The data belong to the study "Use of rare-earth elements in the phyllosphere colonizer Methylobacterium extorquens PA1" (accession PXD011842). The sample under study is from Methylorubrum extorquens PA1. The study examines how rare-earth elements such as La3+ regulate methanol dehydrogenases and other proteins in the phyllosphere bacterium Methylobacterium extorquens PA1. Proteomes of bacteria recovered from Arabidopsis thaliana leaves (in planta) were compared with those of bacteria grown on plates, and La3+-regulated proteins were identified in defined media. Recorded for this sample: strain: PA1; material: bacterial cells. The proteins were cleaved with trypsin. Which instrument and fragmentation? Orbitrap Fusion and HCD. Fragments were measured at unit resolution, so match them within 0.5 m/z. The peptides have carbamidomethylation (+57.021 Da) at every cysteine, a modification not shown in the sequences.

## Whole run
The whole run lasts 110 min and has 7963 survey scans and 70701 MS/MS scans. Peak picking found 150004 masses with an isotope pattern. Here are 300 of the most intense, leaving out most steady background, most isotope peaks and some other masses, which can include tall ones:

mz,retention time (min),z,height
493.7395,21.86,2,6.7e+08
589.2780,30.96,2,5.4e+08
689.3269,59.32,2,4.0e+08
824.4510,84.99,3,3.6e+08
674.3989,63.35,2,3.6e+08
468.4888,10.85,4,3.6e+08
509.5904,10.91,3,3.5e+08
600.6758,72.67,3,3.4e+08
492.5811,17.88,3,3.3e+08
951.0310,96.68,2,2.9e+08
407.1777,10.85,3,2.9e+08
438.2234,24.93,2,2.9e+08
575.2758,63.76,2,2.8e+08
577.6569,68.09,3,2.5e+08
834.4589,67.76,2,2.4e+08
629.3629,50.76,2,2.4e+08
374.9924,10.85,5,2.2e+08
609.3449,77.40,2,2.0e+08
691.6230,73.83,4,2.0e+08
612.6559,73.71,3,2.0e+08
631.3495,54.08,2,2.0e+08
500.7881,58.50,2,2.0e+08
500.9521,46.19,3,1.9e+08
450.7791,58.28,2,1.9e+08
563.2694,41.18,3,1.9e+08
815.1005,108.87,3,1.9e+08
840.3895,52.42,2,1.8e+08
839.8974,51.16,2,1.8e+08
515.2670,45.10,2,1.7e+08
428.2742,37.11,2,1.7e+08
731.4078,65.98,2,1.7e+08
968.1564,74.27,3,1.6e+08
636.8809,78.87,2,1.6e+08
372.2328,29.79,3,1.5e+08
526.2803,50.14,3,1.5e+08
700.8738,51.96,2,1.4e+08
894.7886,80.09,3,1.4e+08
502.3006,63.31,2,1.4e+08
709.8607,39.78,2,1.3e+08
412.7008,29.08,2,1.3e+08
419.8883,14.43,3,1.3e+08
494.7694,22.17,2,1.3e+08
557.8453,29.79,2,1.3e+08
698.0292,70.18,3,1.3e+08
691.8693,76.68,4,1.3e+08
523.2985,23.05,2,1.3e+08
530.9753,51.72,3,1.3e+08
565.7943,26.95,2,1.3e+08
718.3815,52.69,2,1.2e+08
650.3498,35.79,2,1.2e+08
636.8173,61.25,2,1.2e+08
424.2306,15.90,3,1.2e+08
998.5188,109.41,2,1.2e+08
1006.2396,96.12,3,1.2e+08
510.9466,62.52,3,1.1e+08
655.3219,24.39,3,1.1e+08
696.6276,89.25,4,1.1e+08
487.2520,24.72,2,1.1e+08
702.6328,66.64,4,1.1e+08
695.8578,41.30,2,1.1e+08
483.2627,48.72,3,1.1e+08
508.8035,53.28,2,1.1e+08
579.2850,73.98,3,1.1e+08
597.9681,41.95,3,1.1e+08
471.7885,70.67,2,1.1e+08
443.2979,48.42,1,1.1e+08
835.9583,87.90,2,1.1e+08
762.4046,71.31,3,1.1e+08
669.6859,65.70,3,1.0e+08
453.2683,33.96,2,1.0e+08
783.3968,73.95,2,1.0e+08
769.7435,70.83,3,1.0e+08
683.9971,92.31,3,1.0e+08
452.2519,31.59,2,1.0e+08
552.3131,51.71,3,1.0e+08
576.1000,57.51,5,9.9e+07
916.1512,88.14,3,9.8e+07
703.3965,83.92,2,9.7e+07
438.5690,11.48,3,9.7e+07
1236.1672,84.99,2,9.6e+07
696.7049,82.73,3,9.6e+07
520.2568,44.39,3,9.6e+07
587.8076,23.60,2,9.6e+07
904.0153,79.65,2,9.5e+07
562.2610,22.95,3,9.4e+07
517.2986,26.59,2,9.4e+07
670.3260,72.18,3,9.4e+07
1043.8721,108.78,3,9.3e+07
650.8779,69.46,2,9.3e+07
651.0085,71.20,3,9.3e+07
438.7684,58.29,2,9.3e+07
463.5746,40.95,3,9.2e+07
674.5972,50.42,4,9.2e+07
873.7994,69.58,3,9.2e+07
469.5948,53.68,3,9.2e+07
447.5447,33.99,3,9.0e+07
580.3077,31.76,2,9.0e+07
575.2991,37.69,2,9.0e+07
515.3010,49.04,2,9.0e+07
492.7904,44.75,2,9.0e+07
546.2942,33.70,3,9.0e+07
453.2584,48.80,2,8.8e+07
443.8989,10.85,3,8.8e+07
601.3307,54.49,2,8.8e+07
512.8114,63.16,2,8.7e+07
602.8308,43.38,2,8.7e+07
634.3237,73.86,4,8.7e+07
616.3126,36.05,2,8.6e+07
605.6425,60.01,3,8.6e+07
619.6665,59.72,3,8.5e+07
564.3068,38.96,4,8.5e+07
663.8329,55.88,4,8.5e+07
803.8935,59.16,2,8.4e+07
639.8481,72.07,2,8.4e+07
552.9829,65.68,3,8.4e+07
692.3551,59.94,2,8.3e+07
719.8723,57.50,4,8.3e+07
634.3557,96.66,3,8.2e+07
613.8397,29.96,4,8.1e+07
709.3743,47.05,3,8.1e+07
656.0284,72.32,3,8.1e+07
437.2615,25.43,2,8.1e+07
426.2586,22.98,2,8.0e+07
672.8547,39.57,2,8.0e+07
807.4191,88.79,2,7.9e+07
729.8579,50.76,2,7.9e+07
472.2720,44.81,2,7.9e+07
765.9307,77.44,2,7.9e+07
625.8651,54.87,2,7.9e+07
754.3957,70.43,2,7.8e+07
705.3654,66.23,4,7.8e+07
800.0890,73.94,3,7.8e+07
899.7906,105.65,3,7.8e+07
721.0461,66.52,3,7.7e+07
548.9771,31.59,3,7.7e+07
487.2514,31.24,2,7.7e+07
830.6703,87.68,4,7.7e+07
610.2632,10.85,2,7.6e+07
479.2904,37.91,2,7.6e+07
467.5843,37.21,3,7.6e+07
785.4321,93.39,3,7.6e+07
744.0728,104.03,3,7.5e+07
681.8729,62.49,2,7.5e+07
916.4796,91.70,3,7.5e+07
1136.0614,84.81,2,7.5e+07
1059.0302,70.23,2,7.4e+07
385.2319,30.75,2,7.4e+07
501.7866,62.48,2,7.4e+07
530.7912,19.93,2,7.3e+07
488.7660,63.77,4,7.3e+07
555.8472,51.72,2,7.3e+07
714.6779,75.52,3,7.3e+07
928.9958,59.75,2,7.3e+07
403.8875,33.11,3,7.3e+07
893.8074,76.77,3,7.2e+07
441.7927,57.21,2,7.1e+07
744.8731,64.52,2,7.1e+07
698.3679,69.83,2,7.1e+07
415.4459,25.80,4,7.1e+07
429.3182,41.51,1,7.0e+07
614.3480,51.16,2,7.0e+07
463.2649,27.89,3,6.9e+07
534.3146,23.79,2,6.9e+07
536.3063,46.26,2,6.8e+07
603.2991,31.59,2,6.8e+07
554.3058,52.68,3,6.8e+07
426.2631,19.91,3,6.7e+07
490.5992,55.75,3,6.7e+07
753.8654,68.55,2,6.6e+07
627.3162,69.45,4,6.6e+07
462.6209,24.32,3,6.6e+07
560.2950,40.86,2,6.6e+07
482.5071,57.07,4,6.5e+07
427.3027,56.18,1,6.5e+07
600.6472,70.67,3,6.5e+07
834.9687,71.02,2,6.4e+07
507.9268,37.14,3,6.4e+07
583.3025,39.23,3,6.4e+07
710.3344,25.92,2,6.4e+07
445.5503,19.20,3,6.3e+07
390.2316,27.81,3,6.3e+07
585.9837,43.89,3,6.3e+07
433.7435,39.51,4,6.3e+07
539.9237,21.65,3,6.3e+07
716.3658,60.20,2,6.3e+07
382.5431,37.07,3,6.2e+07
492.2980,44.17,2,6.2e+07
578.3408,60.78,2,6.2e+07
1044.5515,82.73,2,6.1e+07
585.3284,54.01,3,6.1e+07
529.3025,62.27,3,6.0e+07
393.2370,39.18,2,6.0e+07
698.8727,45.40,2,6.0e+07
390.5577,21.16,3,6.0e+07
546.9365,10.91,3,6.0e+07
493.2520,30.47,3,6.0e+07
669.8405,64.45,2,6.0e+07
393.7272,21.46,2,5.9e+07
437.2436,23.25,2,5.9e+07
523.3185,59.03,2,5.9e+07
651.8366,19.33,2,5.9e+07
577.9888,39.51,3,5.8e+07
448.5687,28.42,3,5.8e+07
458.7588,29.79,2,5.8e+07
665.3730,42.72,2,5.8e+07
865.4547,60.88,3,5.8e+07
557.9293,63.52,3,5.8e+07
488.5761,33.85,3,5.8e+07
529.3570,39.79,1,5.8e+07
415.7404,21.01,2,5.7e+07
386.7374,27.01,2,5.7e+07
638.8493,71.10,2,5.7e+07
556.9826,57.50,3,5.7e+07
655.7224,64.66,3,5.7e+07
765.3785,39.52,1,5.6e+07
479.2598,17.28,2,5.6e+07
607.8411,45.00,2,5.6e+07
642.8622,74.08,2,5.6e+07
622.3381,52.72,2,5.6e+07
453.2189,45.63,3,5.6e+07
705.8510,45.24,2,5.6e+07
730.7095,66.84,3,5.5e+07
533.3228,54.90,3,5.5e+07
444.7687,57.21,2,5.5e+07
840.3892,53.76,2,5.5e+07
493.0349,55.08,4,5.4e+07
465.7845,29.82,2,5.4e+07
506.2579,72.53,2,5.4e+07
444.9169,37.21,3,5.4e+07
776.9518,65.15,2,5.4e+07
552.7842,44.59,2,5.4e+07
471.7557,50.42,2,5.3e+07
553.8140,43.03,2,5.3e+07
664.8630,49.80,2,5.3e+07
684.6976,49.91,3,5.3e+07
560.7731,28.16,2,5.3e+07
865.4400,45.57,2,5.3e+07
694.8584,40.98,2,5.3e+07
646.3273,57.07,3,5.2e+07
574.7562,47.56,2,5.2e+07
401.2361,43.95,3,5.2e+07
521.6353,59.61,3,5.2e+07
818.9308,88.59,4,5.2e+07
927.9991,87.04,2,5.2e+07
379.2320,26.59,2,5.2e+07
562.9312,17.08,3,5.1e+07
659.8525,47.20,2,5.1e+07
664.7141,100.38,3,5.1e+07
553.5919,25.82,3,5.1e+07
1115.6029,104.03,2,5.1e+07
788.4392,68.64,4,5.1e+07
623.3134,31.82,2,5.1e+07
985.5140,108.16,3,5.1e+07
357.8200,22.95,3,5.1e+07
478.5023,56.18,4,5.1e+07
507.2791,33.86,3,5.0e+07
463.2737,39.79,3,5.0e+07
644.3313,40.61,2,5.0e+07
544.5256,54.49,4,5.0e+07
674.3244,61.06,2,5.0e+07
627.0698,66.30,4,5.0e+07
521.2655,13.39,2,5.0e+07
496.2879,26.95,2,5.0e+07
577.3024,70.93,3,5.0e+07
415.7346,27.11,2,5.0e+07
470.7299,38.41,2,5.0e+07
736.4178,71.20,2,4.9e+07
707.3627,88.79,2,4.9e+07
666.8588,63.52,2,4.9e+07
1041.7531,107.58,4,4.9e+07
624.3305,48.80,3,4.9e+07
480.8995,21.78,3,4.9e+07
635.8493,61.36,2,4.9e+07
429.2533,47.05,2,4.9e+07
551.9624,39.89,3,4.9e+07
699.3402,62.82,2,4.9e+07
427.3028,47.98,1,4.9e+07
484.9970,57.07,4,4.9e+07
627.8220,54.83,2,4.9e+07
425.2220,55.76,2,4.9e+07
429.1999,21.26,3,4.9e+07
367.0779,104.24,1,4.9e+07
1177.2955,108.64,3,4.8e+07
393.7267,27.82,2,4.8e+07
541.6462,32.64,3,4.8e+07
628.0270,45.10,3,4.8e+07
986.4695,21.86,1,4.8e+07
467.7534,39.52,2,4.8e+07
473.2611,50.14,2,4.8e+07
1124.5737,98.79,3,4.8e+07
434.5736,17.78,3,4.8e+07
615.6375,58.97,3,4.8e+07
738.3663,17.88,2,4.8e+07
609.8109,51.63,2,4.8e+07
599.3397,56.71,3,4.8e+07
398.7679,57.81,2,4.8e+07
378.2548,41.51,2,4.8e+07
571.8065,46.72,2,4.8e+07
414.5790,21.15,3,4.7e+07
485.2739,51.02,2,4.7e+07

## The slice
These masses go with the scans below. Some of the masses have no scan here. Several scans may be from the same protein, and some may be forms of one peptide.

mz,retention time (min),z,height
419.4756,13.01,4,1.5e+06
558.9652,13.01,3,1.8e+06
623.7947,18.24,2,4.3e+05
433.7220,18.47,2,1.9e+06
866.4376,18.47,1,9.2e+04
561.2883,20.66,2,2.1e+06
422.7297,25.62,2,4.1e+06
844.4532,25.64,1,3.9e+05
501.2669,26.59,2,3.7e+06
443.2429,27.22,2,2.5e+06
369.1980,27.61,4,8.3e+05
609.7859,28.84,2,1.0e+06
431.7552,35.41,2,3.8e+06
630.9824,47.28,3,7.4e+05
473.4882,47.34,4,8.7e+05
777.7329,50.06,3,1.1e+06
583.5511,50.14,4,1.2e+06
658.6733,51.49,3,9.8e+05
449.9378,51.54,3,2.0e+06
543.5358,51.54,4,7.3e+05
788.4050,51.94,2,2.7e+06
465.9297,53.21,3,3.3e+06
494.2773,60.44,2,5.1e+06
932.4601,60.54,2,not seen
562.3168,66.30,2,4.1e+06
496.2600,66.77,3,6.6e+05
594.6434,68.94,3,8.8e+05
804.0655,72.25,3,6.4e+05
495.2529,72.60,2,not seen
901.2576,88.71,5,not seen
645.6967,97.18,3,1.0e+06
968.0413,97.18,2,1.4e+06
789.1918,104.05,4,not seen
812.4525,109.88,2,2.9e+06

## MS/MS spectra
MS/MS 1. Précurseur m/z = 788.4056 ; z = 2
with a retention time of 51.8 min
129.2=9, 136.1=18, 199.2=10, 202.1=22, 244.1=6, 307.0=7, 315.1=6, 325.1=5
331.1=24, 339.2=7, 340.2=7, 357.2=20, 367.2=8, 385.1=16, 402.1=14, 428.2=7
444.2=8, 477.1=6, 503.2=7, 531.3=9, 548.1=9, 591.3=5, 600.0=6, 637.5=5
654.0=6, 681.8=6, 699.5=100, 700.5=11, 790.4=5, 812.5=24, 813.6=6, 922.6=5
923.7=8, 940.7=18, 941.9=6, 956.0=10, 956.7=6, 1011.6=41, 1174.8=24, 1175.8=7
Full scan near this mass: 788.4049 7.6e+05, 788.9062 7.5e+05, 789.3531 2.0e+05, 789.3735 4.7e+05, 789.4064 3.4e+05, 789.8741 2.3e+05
Top candidate: SNEAYAQIPASSPLK (prob. 99%)
Ions assigned:
357.2 → y3 +PLK
444.2 → y4 +S
531.3 → y5 +S
699.5 → y7 +PA
812.5 → y8 +I
940.7 → y9 +Q
1011.6 → y10 +A
1174.8 → y11 +Y
202.1 → b2 +SN
331.1 → b3 +E
402.1 → b4 +A
129.2 → y1-H2O
339.2 → y3-H2O
340.2 → y3-NH3
922.6 → y9-H2O
923.7 → y9-NH3
385.1 → b4-NH3
548.1 → b5-NH3
956.7 → b9-H2O
136.1 → imm Y
700.5 → y7 M+1
813.6 → y8 M+1
941.9 → y9 M+1
1175.8 → y11 M+1

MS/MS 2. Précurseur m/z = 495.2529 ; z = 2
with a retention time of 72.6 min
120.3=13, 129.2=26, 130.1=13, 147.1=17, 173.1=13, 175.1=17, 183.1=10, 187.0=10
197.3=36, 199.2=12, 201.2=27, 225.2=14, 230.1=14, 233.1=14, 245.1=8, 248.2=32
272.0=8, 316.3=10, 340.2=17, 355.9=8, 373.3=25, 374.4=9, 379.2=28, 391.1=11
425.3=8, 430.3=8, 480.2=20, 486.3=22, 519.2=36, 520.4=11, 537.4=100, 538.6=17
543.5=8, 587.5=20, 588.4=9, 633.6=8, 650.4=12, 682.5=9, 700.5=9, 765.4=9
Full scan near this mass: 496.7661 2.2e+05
Top candidate: (pyro)-QLDLGTMTK (prob. 99%)
Ions assigned:
147.1 → y1 +K
248.2 → y2 +T
379.2 → y3 +M
480.2 → y4 +T
537.4 → y5 +G
650.4 → y6 +L
765.4 → y7 +D
225.2 → b2 +(pyro)-QL
340.2 → b3 +D
129.2 → y1-H2O
230.1 → y2-H2O
197.3 → a2
425.3 → a4
486.3 → prec-H2O^2
538.6 → y5 M+1

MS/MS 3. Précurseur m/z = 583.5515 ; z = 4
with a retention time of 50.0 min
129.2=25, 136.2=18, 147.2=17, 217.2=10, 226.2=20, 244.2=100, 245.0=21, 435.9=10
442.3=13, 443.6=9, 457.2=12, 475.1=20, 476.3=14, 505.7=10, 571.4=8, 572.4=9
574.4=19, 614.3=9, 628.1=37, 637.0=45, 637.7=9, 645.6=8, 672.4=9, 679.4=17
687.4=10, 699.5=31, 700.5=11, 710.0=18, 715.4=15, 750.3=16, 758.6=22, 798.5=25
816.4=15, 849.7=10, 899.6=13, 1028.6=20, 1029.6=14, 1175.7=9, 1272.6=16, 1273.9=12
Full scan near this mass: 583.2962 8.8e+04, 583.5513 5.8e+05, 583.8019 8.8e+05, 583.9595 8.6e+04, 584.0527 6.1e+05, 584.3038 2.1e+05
Top candidate: AKIESGETPFETVAADRGLDPK (prob. 90%)
Ions assigned:
147.2 → y1 +K
244.2 → y2 +P
710.0 → y13^2
758.6 → y14^2 +P
442.3 → b4
715.4 → b7 +SGE
816.4 → b8 +T
457.2 → b9^2 +P
645.6 → b12^2 +FET
226.2 → y2-H2O
1272.6 → b12-H2O

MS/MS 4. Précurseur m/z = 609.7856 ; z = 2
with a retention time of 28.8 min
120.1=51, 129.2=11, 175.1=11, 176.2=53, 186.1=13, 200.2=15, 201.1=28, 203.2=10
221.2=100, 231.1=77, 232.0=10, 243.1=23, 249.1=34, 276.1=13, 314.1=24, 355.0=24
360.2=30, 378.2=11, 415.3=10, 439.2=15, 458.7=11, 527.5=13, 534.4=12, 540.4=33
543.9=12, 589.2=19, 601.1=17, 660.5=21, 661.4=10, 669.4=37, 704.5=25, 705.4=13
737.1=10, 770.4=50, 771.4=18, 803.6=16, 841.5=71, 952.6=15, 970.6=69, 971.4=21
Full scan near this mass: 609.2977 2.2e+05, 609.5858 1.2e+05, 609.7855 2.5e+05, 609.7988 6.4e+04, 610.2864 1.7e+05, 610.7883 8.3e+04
Top candidate: FTEATETYTR (prob. 99%)
Ions assigned:
175.1 → y1 +R
276.1 → y2 +T
439.2 → y3 +Y
540.4 → y4 +T
669.4 → y5 +E
770.4 → y6 +T
841.5 → y7 +A
970.6 → y8 +E
249.1 → b2 +FT
378.2 → b3 +E
952.6 → y8-H2O
231.1 → b2-H2O
360.2 → b3-H2O
221.2 → a2
601.1 → prec-H2O^2
771.4 → y6 M+1
971.4 → y8 M+1

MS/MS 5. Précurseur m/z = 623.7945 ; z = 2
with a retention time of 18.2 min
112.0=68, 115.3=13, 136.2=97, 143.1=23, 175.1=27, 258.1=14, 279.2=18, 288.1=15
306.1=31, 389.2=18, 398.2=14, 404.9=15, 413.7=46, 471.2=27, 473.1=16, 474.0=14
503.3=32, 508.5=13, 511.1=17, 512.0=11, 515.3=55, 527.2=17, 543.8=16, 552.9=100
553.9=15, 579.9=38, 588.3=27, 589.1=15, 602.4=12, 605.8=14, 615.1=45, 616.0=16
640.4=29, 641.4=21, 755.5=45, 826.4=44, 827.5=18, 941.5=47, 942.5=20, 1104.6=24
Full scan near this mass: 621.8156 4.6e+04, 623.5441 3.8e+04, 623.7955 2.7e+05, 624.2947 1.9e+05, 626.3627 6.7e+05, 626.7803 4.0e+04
Top candidate: AAYDADHNTLR (prob. 99%)
Ions assigned:
175.1 → y1 +R
389.2 → y3 +TL
503.3 → y4 +N
640.4 → y5 +H
755.5 → y6 +D
826.4 → y7 +A
413.7 → y7^2
941.5 → y8 +D
1104.6 → y9 +Y
552.9 → y9^2
588.3 → y10^2 +A
143.1 → b2 +AA
306.1 → b3 +Y
404.9 → y7-H2O^2
543.8 → y9-H2O^2
115.3 → a2
288.1 → b3-H2O or y2
471.2 → y8^2 or b9-H2O^2
615.1 → prec-H2O^2
136.2 → imm Y
827.5 → y7 M+1
942.5 → y8 M+1

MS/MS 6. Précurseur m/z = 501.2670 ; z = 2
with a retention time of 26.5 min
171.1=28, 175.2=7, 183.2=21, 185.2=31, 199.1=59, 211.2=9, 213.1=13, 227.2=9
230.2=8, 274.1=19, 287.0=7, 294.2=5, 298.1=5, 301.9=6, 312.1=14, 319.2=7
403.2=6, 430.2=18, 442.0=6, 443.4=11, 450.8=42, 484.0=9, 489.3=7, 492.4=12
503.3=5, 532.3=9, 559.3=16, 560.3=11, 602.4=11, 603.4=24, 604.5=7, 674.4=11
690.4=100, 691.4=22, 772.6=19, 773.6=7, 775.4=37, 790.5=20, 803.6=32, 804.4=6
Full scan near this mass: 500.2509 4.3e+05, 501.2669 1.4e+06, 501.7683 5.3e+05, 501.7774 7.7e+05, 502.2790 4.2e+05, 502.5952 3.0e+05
Top candidate: TPISAEEVR (prob. 99%)
Ions assigned:
175.2 → y1 +R
274.1 → y2 +V
403.2 → y3 +E
532.3 → y4 +E
603.4 → y5 +A
690.4 → y6 +S
803.6 → y7 +I
450.8 → y8^2 +P
199.1 → b2 +TP
312.1 → b3 +I
294.2 → b3-H2O
171.1 → a2
492.4 → prec-H2O^2
604.5 → y5 M+1
691.4 → y6 M+1
804.4 → y7 M+1

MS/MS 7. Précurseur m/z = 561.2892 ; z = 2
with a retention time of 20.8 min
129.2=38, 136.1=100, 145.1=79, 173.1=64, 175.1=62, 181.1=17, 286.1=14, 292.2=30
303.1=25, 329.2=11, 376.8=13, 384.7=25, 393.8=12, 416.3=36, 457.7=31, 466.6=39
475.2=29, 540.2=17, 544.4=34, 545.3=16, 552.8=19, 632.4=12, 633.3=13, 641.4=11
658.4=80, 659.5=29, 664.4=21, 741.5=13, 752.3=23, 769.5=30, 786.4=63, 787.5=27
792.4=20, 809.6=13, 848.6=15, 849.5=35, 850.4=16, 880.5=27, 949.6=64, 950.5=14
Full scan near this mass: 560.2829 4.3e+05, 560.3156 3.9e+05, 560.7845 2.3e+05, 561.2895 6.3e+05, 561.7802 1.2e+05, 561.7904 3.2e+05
Top candidate: TAYQNQLQR (prob. 99%)
Ions assigned:
175.1 → y1 +R
303.1 → y2 +Q
416.3 → y3 +L
544.4 → y4 +Q
658.4 → y5 +N
786.4 → y6 +Q
393.8 → y6^2
949.6 → y7 +Y
475.2 → y7^2
173.1 → b2 +TA
286.1 → y2-NH3
641.4 → y5-NH3
145.1 → a2
136.1 → imm Y
545.3 → y4 M+1
659.5 → y5 M+1
787.5 → y6 M+1
950.5 → y7 M+1

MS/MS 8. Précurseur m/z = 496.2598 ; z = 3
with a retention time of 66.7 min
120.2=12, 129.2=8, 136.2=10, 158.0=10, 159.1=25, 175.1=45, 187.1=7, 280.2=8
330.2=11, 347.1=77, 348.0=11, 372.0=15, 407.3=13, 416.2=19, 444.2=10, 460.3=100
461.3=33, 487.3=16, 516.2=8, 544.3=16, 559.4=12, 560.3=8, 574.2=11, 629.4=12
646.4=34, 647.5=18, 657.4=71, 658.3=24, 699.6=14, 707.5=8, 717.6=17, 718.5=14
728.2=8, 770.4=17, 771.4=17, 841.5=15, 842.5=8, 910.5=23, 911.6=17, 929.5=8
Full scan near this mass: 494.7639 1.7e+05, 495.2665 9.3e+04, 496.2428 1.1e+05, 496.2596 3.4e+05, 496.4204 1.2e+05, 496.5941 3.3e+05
Top candidate: DYHAGLIASVIGDR (prob. 99%)
Ions assigned:
175.1 → y1 +R
347.1 → y3 +GD
460.3 → y4 +I
559.4 → y5 +V
280.2 → y5^2
646.4 → y6 +S
717.6 → y7 +A
416.2 → b3 +DYH
487.3 → b4 +A
544.3 → b5 +G
657.4 → b6 +L
770.4 → b7 +I
841.5 → b8 +A
330.2 → y3-NH3
910.5 → b9-H2O
516.2 → a5
629.4 → y6-NH3 or a6
136.2 → imm Y
461.3 → y4 M+1
647.5 → y6 M+1
658.3 → b6 M+1
842.5 → b8 M+1
911.6 → b9-H2O M+1

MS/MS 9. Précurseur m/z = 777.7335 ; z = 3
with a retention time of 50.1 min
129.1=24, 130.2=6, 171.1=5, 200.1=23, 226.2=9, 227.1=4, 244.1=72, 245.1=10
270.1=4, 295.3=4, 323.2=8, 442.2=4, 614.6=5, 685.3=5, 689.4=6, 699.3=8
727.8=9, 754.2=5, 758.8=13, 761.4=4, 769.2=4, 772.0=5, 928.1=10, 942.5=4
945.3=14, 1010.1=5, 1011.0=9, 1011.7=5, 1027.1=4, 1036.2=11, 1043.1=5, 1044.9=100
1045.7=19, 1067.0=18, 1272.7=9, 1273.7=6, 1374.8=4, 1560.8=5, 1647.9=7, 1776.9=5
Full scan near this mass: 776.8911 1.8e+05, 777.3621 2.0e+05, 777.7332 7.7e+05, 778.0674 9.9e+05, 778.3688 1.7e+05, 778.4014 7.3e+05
Same neutral mass as scan 3, at another charge and at about the same time. Recurring here: that scan's b4, y2 and y14^2.
Top candidate: AKIESGETPFETVAADRGLDPK (prob. 90%)
Ions assigned:
244.1 → y2 +PK
685.3 → y6
942.5 → y9 +AAD
758.8 → y14^2
945.3 → y18^2
1010.1 → y19^2 +E
754.2 → y21^3 +KI
200.1 → b2 +AK
442.2 → b4 +IE
1044.9 → b20^2
129.1 → y1-H2O
226.2 → y2-H2O
295.3 → b3-H2O
1272.7 → b12-H2O
772.0 → prec-H2O^3
1273.7 → b12-H2O M+1

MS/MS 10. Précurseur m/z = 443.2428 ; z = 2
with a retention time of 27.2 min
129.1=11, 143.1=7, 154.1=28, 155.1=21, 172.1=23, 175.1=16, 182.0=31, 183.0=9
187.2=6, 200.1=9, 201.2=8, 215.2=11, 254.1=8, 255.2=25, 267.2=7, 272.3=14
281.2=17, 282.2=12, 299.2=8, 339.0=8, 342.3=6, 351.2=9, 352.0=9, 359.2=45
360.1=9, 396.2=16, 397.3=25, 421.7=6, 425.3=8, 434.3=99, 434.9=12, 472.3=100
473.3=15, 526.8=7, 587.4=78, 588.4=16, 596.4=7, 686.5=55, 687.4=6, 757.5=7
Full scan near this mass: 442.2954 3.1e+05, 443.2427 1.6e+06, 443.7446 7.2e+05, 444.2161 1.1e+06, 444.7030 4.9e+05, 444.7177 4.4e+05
Top candidate: QAVDLSPR (prob. 99%)
Ions assigned:
175.1 → y1 +R
272.3 → y2 +P
359.2 → y3 +S
472.3 → y4 +L
587.4 → y5 +D
686.5 → y6 +V
757.5 → y7 +A
200.1 → b2 +QA
299.2 → b3 +V
254.1 → y2-H2O
255.2 → y2-NH3
342.3 → y3-NH3
182.0 → b2-H2O
281.2 → b3-H2O
396.2 → b4-H2O
397.3 → b4-NH3
596.4 → b6-H2O
172.1 → a2
434.3 → prec-H2O^2
360.1 → y3 M+1
473.3 → y4 M+1
588.4 → y5 M+1
687.4 → y6 M+1

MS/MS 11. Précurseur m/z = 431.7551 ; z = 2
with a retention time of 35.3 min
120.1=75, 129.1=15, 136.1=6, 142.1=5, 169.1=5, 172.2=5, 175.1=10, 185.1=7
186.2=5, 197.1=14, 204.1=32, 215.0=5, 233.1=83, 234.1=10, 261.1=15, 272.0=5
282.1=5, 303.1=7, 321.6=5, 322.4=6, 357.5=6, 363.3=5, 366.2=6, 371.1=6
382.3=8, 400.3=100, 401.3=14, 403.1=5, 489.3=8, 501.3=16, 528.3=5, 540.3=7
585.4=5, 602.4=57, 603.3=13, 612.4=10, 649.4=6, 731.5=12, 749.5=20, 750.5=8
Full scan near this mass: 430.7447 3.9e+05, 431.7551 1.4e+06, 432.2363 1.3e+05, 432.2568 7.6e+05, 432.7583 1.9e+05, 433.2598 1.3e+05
Top candidate: IFTTPVGK (prob. 99%)
Ions assigned:
204.1 → y2 +GK
303.1 → y3 +V
400.3 → y4 +P
501.3 → y5 +T
602.4 → y6 +T
749.5 → y7 +F
261.1 → b2 +IF
129.1 → y1-H2O
382.3 → y4-H2O
585.4 → y6-NH3
731.5 → y7-H2O
233.1 → a2
120.1 → imm F
401.3 → y4 M+1
603.3 → y6 M+1
750.5 → y7 M+1

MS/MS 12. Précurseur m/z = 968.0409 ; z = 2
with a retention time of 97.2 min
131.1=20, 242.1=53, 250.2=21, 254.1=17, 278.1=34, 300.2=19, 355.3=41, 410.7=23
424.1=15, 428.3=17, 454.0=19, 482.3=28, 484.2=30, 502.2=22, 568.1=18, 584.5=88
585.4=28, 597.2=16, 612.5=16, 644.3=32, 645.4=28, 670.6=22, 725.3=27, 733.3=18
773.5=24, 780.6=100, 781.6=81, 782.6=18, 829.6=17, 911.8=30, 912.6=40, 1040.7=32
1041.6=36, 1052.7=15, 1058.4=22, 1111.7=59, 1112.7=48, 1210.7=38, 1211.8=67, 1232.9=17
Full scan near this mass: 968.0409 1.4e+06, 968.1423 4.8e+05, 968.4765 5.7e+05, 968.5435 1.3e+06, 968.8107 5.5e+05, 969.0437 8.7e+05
Top candidate: LQLADAIVAEMPVPQAIR (prob. 99%)
Ions assigned:
584.5 → y5
780.6 → y7 +PV
1040.7 → y9 +EM
1111.7 → y10 +A
1210.7 → y11 +V
242.1 → b2 +LQ
355.3 → b3 +L
612.5 → b6 +ADA
725.3 → b7 +I
911.8 → y8 or y17^2
585.4 → y5 M+1
1112.7 → y10 M+1

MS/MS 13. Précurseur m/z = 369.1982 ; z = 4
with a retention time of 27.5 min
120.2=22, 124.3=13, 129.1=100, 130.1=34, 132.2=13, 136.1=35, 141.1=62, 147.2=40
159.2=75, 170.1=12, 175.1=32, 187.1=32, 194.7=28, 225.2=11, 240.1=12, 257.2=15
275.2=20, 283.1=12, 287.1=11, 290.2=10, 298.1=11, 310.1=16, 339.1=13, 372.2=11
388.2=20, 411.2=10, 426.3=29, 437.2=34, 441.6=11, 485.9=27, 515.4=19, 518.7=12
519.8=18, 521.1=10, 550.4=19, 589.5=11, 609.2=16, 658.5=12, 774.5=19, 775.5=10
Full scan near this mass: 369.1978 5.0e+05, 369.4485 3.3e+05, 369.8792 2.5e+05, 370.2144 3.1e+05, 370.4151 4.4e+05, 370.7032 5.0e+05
Top candidate: AGEWQKAEADLKK (prob. 99%)
Ions assigned:
147.2 → y1 +K
275.2 → y2 +K
194.7 → y3^2 +L
774.5 → y7
609.2 → y10^2 +WQK
129.1 → b2 +AG
257.2 → y2-H2O
240.1 → b3-H2O
426.3 → b4-H2O
388.2 → y3 or y7^2
159.2 → imm W
775.5 → y7 M+1

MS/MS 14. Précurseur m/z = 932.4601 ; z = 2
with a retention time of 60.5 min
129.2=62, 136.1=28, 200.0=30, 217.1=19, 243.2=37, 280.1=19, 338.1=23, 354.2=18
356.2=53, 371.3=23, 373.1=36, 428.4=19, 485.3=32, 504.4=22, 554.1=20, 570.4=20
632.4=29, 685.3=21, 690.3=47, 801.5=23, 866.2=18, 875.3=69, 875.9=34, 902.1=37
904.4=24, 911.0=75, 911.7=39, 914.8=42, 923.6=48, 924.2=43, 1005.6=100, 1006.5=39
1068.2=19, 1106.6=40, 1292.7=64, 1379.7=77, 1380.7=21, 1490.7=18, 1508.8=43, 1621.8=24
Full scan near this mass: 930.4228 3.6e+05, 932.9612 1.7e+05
Top candidate: (carb)-AKIESGETPFETVAADR (prob. 85%)
Ions assigned:
632.4 → y6
1005.6 → y9 +PFE
1106.6 → y10 +T
554.1 → y10^2
1292.7 → y12 +GE
1379.7 → y13 +S
690.3 → y13^2
1508.8 → y14 +E
1621.8 → y15 +I
875.3 → y16^2 +K
243.2 → b2 +(carb)-AK
356.2 → b3 +I
485.3 → b4 +E
1490.7 → y14-H2O
338.1 → b3-H2O
923.6 → prec-H2O^2
1006.5 → y9 M+1
1380.7 → y13 M+1

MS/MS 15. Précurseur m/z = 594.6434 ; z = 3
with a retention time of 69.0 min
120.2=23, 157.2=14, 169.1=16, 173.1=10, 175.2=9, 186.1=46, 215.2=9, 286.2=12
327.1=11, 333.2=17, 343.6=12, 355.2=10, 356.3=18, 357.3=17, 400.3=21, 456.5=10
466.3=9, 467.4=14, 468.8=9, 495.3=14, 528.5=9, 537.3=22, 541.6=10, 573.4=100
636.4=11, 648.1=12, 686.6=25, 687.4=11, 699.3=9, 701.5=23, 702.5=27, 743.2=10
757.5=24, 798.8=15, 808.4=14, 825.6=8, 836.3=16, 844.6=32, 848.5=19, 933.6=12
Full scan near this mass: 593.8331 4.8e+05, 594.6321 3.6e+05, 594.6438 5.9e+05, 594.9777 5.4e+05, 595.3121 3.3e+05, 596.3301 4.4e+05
Top candidate: ANPDNVDVISALGNVQR (prob. 99%)
Ions assigned:
175.2 → y1 +R
573.4 → y5
686.6 → y6 +L
757.5 → y7 +A
844.6 → y8 +S
186.1 → b2 +AN
157.2 → y1-H2O
286.2 → y2-NH3
687.4 → y6 M+1

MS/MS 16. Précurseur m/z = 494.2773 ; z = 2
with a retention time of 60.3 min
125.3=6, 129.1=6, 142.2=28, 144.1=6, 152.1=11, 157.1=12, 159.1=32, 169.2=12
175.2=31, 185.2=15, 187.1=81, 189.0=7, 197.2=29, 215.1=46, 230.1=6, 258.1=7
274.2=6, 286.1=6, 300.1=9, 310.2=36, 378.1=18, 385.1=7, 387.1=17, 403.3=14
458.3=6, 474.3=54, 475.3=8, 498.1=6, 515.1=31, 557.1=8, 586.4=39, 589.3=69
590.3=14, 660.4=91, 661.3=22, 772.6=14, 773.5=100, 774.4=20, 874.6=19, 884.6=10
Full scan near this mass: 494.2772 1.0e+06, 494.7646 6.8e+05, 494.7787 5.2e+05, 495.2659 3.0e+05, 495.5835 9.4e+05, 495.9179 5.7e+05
Top candidate: LTLADALDR (prob. 99%)
Ions assigned:
175.2 → y1 +R
403.3 → y3 +LD
474.3 → y4 +A
589.3 → y5 +D
660.4 → y6 +A
773.5 → y7 +L
874.6 → y8 +T
215.1 → b2 +LT
157.1 → y1-H2O
385.1 → y3-H2O
286.1 → y5-H2O^2
197.2 → b2-H2O
310.2 → b3-H2O
187.1 → a2
475.3 → y4 M+1
590.3 → y5 M+1
661.3 → y6 M+1
774.4 → y7 M+1

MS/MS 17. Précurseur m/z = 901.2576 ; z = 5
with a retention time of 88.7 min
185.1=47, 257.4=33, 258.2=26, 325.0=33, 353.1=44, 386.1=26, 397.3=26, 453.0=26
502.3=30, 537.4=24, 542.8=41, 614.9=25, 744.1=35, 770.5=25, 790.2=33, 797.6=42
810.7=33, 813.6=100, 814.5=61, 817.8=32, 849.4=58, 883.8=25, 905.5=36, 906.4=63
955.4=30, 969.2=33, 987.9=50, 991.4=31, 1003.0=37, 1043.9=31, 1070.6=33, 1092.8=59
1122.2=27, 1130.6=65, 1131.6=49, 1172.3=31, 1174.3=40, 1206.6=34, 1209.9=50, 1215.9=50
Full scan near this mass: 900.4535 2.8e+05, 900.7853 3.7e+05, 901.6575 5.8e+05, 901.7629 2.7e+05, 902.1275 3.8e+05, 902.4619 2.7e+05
Top candidate: no confident match

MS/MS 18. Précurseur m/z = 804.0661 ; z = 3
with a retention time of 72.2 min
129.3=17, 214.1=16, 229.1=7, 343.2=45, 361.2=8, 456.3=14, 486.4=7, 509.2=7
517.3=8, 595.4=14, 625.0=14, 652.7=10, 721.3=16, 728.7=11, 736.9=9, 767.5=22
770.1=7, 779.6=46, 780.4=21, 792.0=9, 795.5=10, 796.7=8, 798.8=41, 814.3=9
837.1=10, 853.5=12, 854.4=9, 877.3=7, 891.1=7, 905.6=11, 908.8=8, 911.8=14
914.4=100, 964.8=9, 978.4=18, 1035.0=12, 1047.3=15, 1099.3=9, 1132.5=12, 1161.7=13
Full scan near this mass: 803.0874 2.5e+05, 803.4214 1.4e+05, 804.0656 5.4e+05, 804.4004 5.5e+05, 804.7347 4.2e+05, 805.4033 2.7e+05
Top candidate: (carb)-AVELKPGDPTINDHLGDAYWR (prob. 85%)
Ions assigned:
361.2 → y2 +WR
595.4 → y4 +AY
767.5 → y6 +GD
509.2 → y8^2 +HL
1132.5 → y9 +D
779.6 → y13^2
837.1 → y14^2 +D
914.4 → y16^2 +PG
978.4 → y17^2 +K
652.7 → y17^3
1035.0 → y18^2 +L
1099.3 → y19^2 +E
214.1 → b2 +(carb)-AV
343.2 → b3 +E
456.3 → b4 +L
853.5 → b8
908.8 → b17^2
517.3 → b10-H2O^2

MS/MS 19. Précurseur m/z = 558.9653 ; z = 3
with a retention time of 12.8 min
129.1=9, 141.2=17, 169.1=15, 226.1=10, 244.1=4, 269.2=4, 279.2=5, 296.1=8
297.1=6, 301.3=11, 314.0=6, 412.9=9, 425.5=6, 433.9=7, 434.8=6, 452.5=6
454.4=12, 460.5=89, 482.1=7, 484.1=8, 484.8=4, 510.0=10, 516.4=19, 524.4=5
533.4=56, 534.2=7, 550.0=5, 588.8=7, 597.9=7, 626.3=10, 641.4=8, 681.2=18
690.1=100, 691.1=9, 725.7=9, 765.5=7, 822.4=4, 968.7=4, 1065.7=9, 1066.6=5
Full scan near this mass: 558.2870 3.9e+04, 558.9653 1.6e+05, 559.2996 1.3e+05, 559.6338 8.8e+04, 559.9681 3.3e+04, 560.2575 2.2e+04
Top candidate: GAPAPSEPPGAADKKPGK (prob. 99%)
Ions assigned:
301.3 → y3 +PGK
968.7 → y10
484.8 → y10^2
1065.7 → y11 +P
533.4 → y11^2
597.9 → y12^2 +E
641.4 → y13^2 +S
690.1 → y14^2 +P
460.5 → y14^3
725.7 → y15^2 +A
484.1 → y15^3
516.4 → y16^3 +P
129.1 → b2 +GA
226.1 → b3 +P
524.4 → y11-H2O^2
681.2 → y14-H2O^2
269.2 → a4
1066.6 → y11 M+1

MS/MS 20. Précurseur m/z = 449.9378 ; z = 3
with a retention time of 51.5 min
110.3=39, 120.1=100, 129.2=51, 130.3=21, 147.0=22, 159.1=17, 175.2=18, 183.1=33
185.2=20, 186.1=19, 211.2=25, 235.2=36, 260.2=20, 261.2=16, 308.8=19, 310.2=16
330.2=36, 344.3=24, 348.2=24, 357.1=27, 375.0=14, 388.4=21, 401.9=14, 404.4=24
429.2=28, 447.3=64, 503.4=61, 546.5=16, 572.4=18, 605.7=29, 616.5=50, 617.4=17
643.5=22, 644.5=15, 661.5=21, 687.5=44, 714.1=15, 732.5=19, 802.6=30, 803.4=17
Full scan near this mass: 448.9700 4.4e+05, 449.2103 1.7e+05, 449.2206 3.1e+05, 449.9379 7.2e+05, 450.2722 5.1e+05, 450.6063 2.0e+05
Top candidate: HPLVVDALDKLK (prob. 99%)
Ions assigned:
147.0 → y1 +K
260.2 → y2 +L
388.4 → y3 +K
503.4 → y4 +D
616.5 → y5 +L
308.8 → y5^2
687.5 → y6 +A
344.3 → y6^2
802.6 → y7 +D
401.9 → y7^2
404.4 → y11^3
235.2 → b2 +HP
348.2 → b3 +L
447.3 → b4 +V
546.5 → b5 +V
661.5 → b6 +D
732.5 → b7 +A
129.2 → y1-H2O
330.2 → b3-H2O
429.2 → b4-H2O
110.3 → imm H
617.4 → y5 M+1
803.4 → y7 M+1

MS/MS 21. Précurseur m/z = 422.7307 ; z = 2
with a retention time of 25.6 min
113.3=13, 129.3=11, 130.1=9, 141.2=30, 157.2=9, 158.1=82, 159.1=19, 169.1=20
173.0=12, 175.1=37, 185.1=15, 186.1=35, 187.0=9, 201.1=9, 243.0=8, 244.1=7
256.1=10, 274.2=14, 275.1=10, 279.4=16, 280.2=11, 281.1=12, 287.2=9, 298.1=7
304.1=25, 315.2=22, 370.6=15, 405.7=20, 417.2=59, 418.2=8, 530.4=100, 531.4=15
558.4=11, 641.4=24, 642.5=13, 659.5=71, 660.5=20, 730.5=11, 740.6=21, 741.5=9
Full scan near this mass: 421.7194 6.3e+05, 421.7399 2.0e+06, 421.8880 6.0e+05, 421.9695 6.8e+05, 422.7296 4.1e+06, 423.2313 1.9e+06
Top candidate: NAELLER (prob. 99%)
Ions assigned:
175.1 → y1 +R
304.1 → y2 +E
417.2 → y3 +L
530.4 → y4 +L
659.5 → y5 +E
730.5 → y6 +A
186.1 → b2 +NA
315.2 → b3 +E
157.2 → y1-H2O
641.4 → y5-H2O
169.1 → b2-NH3
298.1 → b3-NH3
158.1 → a2
287.2 → a3 or y2-NH3
418.2 → y3 M+1
531.4 → y4 M+1
660.5 → y5 M+1

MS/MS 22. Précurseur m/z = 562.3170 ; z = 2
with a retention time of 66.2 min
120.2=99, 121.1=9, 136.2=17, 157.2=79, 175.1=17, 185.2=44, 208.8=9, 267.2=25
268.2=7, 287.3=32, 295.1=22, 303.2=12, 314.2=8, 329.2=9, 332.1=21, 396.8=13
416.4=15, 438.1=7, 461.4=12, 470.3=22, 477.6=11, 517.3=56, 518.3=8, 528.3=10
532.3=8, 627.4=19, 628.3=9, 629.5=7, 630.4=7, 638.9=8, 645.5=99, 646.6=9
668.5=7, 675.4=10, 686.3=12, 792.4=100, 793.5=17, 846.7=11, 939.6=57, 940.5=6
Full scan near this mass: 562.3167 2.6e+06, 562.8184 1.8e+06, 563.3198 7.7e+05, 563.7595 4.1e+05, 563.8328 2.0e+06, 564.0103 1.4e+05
Top candidate: ALFFQTLQR (prob. 99%)
Ions assigned:
175.1 → y1 +R
303.2 → y2 +Q
416.4 → y3 +L
517.3 → y4 +T
645.5 → y5 +Q
792.4 → y6 +F
396.8 → y6^2
939.6 → y7 +F
470.3 → y7^2
185.2 → b2 +AL
332.1 → b3 +F
627.4 → y5-H2O
314.2 → b3-H2O
157.2 → a2 or y1-H2O
461.4 → b4-H2O or y7-H2O^2
120.2 → imm F
518.3 → y4 M+1
628.3 → y5-H2O M+1
646.6 → y5 M+1
793.5 → y6 M+1
940.5 → y7 M+1

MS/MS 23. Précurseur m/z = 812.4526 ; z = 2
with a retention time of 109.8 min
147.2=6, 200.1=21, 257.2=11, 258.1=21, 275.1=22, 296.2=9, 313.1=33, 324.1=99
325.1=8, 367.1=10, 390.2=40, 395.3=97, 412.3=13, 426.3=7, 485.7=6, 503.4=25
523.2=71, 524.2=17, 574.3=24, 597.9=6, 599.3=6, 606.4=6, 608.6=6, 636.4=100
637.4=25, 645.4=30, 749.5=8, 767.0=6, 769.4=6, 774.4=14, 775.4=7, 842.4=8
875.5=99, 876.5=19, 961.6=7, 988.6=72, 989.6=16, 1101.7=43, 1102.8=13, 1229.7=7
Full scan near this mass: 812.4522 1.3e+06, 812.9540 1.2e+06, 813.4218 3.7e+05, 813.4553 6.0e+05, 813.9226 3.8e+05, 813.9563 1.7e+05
Top candidate: (pyro)-QVLAQLITEAALDQK (prob. 99%)
Ions assigned:
147.2 → y1 +K
275.1 → y2 +Q
390.2 → y3 +D
503.4 → y4 +L
574.3 → y5 +A
645.4 → y6 +A
774.4 → y7 +E
875.5 → y8 +T
988.6 → y9 +I
1101.7 → y10 +L
1229.7 → y11 +Q
324.1 → b3 +(pyro)-QVL
395.3 → b4 +A
523.2 → b5 +Q
636.4 → b6 +L
749.5 → b7 +I
257.2 → y2-H2O
258.1 → y2-NH3
485.7 → y9-H2O^2
606.4 → y11-H2O^2
961.6 → b9-H2O
296.2 → a3
367.1 → a4
608.6 → a6
524.2 → b5 M+1
637.4 → b6 M+1
775.4 → y7 M+1
876.5 → y8 M+1
989.6 → y9 M+1
1102.8 → y10 M+1

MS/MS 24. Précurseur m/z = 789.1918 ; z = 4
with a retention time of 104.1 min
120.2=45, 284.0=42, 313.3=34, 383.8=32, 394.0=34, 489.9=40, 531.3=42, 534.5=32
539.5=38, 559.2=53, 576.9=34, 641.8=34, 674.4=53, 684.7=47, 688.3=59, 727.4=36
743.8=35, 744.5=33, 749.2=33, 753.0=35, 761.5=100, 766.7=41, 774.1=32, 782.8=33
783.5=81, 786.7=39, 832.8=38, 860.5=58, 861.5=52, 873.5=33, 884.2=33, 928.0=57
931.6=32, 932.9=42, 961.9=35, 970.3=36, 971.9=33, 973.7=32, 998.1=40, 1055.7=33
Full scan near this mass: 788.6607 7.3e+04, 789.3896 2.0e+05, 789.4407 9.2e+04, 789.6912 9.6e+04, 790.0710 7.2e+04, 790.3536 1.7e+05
Top candidate: QVLAQLITEAALDQKTTDLGLAVSDATVLR (prob. 90%)
Ions assigned:
674.4 → y6
761.5 → y7 +S
860.5 → y8 +V
931.6 → y9 +A
1055.7 → b20^2
313.3 → a3
766.7 → y15^2 or b7

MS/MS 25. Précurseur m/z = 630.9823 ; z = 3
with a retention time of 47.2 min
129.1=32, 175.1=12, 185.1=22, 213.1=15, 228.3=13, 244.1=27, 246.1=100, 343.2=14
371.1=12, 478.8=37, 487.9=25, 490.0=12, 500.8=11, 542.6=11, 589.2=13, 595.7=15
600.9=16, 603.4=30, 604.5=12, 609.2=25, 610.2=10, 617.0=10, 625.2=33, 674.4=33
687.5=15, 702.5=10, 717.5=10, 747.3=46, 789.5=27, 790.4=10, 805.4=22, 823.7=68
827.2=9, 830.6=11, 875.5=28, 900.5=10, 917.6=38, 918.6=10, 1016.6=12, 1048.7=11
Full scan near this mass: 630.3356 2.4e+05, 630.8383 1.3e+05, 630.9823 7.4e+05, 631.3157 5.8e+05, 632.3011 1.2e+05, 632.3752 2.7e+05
Top candidate: VRDGGFDKVQDAIEDAR (prob. 99%)
Ions assigned:
175.1 → y1 +R
246.1 → y2 +A
603.4 → y5 +IED
674.4 → y6 +A
789.5 → y7 +D
917.6 → y8 +Q
1016.6 → y9 +V
129.1 → b2^2 +VR
747.3 → b7
875.5 → b8 +K
487.9 → b9^2 +V
609.2 → b11^2 +QD
823.7 → b15^2
900.5 → y8-NH3
478.8 → b9-H2O^2
228.3 → a2 or y2-H2O
343.2 → y3-H2O or a3
625.2 → prec-H2O^3
604.5 → y5 M+1
790.4 → y7 M+1
918.6 → y8 M+1

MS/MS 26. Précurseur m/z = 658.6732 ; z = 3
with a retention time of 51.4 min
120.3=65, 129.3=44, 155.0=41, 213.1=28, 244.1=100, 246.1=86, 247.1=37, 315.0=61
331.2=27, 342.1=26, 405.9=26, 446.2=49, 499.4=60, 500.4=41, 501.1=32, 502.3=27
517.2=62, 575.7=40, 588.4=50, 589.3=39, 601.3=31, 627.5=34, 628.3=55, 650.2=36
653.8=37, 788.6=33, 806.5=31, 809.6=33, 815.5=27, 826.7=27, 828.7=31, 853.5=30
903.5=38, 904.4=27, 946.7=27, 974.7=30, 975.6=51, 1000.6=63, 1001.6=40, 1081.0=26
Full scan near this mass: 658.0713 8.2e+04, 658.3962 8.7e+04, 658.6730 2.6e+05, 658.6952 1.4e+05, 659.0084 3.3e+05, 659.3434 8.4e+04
Top candidate: RTIQQISFPDEAAAAEAR (prob. 99%)
Ions assigned:
246.1 → y2 +AR
446.2 → y4 +AE
517.2 → y5 +A
588.4 → y6 +A
788.6 → y8 +EA
903.5 → y9 +D
1000.6 → y10 +P
501.1 → y10^2
499.4 → b4
627.5 → b5 +Q
974.7 → b8 +ISF
809.6 → b7-H2O
129.3 → a1
946.7 → a8
120.3 → imm F
904.4 → y9 M+1
1001.6 → y10 M+1

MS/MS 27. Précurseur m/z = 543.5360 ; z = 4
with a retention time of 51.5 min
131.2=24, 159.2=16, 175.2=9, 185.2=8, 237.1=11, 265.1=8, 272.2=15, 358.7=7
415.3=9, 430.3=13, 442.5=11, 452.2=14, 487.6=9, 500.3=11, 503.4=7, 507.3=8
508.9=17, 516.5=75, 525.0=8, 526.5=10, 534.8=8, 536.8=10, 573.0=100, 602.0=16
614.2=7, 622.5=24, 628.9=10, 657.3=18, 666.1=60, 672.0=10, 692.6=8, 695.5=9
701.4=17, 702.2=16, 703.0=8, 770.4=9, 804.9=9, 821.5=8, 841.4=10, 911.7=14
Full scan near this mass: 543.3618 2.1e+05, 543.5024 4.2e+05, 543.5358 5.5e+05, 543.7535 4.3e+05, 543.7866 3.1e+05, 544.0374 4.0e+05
Against scan 8, this peptide measures about 684.36 Da heavier. Shared peaks include scan 8's b6 and b8. Moved by the same mass, divided by the ion's charge: scan 8's y5^2 to 622.5 (y11^2 here).
Top candidate: DYHAGLIASVIGDRAEAERK (prob. 99%)
Ions assigned:
503.4 → y4
430.3 → y7^2 +RAE
516.5 → y9^2 +GD
573.0 → y10^2 +I
622.5 → y11^2 +V
666.1 → y12^2 +S
701.4 → y13^2 +A
657.3 → b6
841.4 → b8 +IA
692.6 → y13-H2O^2
415.3 → y3-NH3 or y11^3
770.4 → b7 or b15^2

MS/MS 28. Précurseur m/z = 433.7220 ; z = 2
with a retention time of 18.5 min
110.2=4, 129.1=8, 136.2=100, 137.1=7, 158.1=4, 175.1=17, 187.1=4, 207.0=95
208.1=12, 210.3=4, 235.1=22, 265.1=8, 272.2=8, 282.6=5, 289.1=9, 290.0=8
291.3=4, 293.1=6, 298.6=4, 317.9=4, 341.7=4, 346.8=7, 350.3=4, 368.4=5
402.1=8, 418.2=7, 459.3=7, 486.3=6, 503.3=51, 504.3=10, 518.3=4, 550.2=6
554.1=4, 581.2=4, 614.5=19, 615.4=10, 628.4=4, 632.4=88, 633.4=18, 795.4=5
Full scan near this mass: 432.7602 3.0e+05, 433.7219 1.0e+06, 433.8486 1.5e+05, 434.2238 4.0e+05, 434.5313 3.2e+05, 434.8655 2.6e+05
Top candidate: AYETLNR (prob. 99%)
Ions assigned:
175.1 → y1 +R
289.1 → y2 +N
402.1 → y3 +L
503.3 → y4 +T
632.4 → y5 +E
795.4 → y6 +Y
235.1 → b2 +AY
158.1 → y1-NH3
272.2 → y2-NH3
486.3 → y4-NH3
207.0 → a2
136.2 → imm Y
504.3 → y4 M+1
633.4 → y5 M+1

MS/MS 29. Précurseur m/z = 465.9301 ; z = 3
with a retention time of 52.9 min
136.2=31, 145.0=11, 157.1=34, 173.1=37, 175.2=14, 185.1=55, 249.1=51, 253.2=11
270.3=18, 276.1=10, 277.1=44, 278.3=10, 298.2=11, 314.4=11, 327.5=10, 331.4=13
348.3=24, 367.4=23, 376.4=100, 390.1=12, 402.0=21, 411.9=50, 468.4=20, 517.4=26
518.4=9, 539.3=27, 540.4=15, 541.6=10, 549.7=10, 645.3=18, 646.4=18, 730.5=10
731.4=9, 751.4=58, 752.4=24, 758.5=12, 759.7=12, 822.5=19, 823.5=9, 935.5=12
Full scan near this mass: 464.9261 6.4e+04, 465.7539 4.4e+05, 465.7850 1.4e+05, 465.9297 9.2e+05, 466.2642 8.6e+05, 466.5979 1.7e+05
Top candidate: LALYLAPDHAVGR (prob. 99%)
Ions assigned:
175.2 → y1 +R
331.4 → y3 +VG
539.3 → y5 +HA
327.5 → y6^2 +D
751.4 → y7 +P
376.4 → y7^2
822.5 → y8 +A
411.9 → y8^2
935.5 → y9 +L
468.4 → y9^2
549.7 → y10^2 +Y
185.1 → b2 +LA
298.2 → b3 +L
645.3 → b6 +YLA
157.1 → a2 or y1-H2O
270.3 → a3 or y5^2
314.4 → b6-H2O^2 or y3-NH3
136.2 → imm Y
752.4 → y7 M+1
823.5 → y8 M+1

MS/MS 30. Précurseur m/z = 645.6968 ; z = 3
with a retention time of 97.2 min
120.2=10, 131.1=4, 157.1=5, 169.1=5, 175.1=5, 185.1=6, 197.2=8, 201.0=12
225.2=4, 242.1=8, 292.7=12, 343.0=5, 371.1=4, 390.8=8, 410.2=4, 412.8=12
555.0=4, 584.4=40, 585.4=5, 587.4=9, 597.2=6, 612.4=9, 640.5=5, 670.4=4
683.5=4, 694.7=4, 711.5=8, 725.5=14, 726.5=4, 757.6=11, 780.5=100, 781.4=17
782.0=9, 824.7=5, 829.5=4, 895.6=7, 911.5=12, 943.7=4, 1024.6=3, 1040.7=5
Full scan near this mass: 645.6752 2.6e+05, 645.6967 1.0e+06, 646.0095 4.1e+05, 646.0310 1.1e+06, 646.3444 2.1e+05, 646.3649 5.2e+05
Same neutral mass as scan 12, at another charge and at about the same time. The peaks in common include that scan's b2, b6, b7, y5, y7 and y9.
Top candidate: LQLADAIVAEMPVPQAIR (prob. 99%)
Ions assigned:
175.1 → y1 +R
584.4 → y5
292.7 → y5^2
683.5 → y6 +V
780.5 → y7 +P
390.8 → y7^2
911.5 → y8 +M
1040.7 → y9 +E
242.1 → b2 +LQ
612.4 → b6
725.5 → b7 +I
412.8 → b8^2 +V
895.6 → b9 +A
1024.6 → b10 +E
157.1 → y1-H2O
782.0 → y15-H2O^2
225.2 → b2-NH3
585.4 → y5 M+1
726.5 → b7 M+1
781.4 → y7 M+1

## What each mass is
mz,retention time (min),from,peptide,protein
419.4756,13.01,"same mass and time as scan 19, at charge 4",GAPAPSEPPGAADKKPGK,Tetratricopeptide TPR_2 repeat protein (A0A2N9APG1)
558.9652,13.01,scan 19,GAPAPSEPPGAADKKPGK,Tetratricopeptide TPR_2 repeat protein (A0A2N9APG1)
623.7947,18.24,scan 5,AAYDADHNTLR,Tetratricopeptide TPR_2 repeat protein (A0A2N9APG1)
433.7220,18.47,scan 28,AYETLNR,Tetratricopeptide TPR_2 repeat protein (A0A2N9APG1)
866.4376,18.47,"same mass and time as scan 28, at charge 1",AYETLNR,Tetratricopeptide TPR_2 repeat protein (A0A2N9APG1)
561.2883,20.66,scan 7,TAYQNQLQR,Parvulin-like PPIase (A0A1S1NWS7)
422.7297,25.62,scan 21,NAELLER,Tetratricopeptide TPR_2 repeat protein (A0A2N9APG1)
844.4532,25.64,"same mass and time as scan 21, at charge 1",NAELLER,Tetratricopeptide TPR_2 repeat protein (A0A2N9APG1)
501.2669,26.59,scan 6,TPISAEEVR,Parvulin-like PPIase (A0A1S1NWS7)
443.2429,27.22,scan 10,QAVDLSPR,Tetratricopeptide TPR_2 repeat protein (A0A2N9APG1)
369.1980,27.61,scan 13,AGEWQKAEADLKK,Tetratricopeptide TPR_2 repeat protein (A0A2N9APG1)
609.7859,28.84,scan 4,FTEATETYTR,Tetratricopeptide TPR_2 repeat protein (A0A2N9APG1)
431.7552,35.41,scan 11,IFTTPVGK,Parvulin-like PPIase (A0A1S1NWS7)
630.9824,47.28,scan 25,VRDGGFDKVQDAIEDAR,Parvulin-like PPIase (A0A1S1NWS7)
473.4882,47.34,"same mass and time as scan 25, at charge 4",VRDGGFDKVQDAIEDAR,Parvulin-like PPIase (A0A1S1NWS7)
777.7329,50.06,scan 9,AKIESGETPFETVAADRGLDPK,Parvulin-like PPIase (A0A1S1NWS7)
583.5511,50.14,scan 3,AKIESGETPFETVAADRGLDPK,Parvulin-like PPIase (A0A1S1NWS7)
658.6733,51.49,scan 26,RTIQQISFPDEAAAAEAR,Parvulin-like PPIase (A0A1S1NWS7)
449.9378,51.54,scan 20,HPLVVDALDKLK,Tetratricopeptide TPR_2 repeat protein (A0A2N9APG1)
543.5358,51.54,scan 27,DYHAGLIASVIGDRAEAERK,Tetratricopeptide TPR_2 repeat protein (A0A2N9APG1)
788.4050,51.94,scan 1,SNEAYAQIPASSPLK,Tetratricopeptide TPR_2 repeat protein (A0A2N9APG1)
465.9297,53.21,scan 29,LALYLAPDHAVGR,Tetratricopeptide TPR_2 repeat protein (A0A2N9APG1)
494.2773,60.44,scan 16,LTLADALDR,Tetratricopeptide TPR_2 repeat protein (A0A2N9APG1)
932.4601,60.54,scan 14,(carb)-AKIESGETPFETVAADR,Parvulin-like PPIase (A0A1S1NWS7)
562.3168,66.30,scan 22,ALFFQTLQR,Parvulin-like PPIase (A0A1S1NWS7)
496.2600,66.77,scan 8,DYHAGLIASVIGDR,Tetratricopeptide TPR_2 repeat protein (A0A2N9APG1)
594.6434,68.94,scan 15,ANPDNVDVISALGNVQR,Tetratricopeptide TPR_2 repeat protein (A0A2N9APG1)
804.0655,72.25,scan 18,(carb)-AVELKPGDPTINDHLGDAYWR,Tetratricopeptide TPR_2 repeat protein (A0A2N9APG1)
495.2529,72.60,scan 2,(pyro)-QLDLGTMTK,Parvulin-like PPIase (A0A1S1NWS7)
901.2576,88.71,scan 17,no label,-
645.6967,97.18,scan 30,LQLADAIVAEMPVPQAIR,Parvulin-like PPIase (A0A1S1NWS7)
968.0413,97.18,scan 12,LQLADAIVAEMPVPQAIR,Parvulin-like PPIase (A0A1S1NWS7)
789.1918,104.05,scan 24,QVLAQLITEAALDQKTTDLGLAVSDATVLR,Parvulin-like PPIase (A0A1S1NWS7)
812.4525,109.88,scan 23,(pyro)-QVLAQLITEAALDQK,Parvulin-like PPIase (A0A1S1NWS7)

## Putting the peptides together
- Scans 1, 4, 5, 8, 10, 13, 15, 16, 18, 19, 20, 21, 27, 28 and 29: 15 peptides of Tetratricopeptide TPR_2 repeat protein (TK0001_2633, A0A2N9APG1, Methylorubrum extorquens). These scans cover residues 82-88, 170-176, 188-207, 210-220, 252-263, 305-326, 333-347, 377-393, 398-407, 434-446, 486-493, 521-541 and 616-633 of its 633 residues.
- Scans 2, 3, 6, 7, 9, 11, 12, 14, 22, 23, 24, 25, 26 and 30: 12 peptides of Parvulin-like PPIase (BK022_21035, A0A1S1NWS7, Methylorubrum extorquens). These scans cover residues 52-69, 91-120, 138-146, 165-182, 273-321, 383-399 and 553-560 of its 634 residues.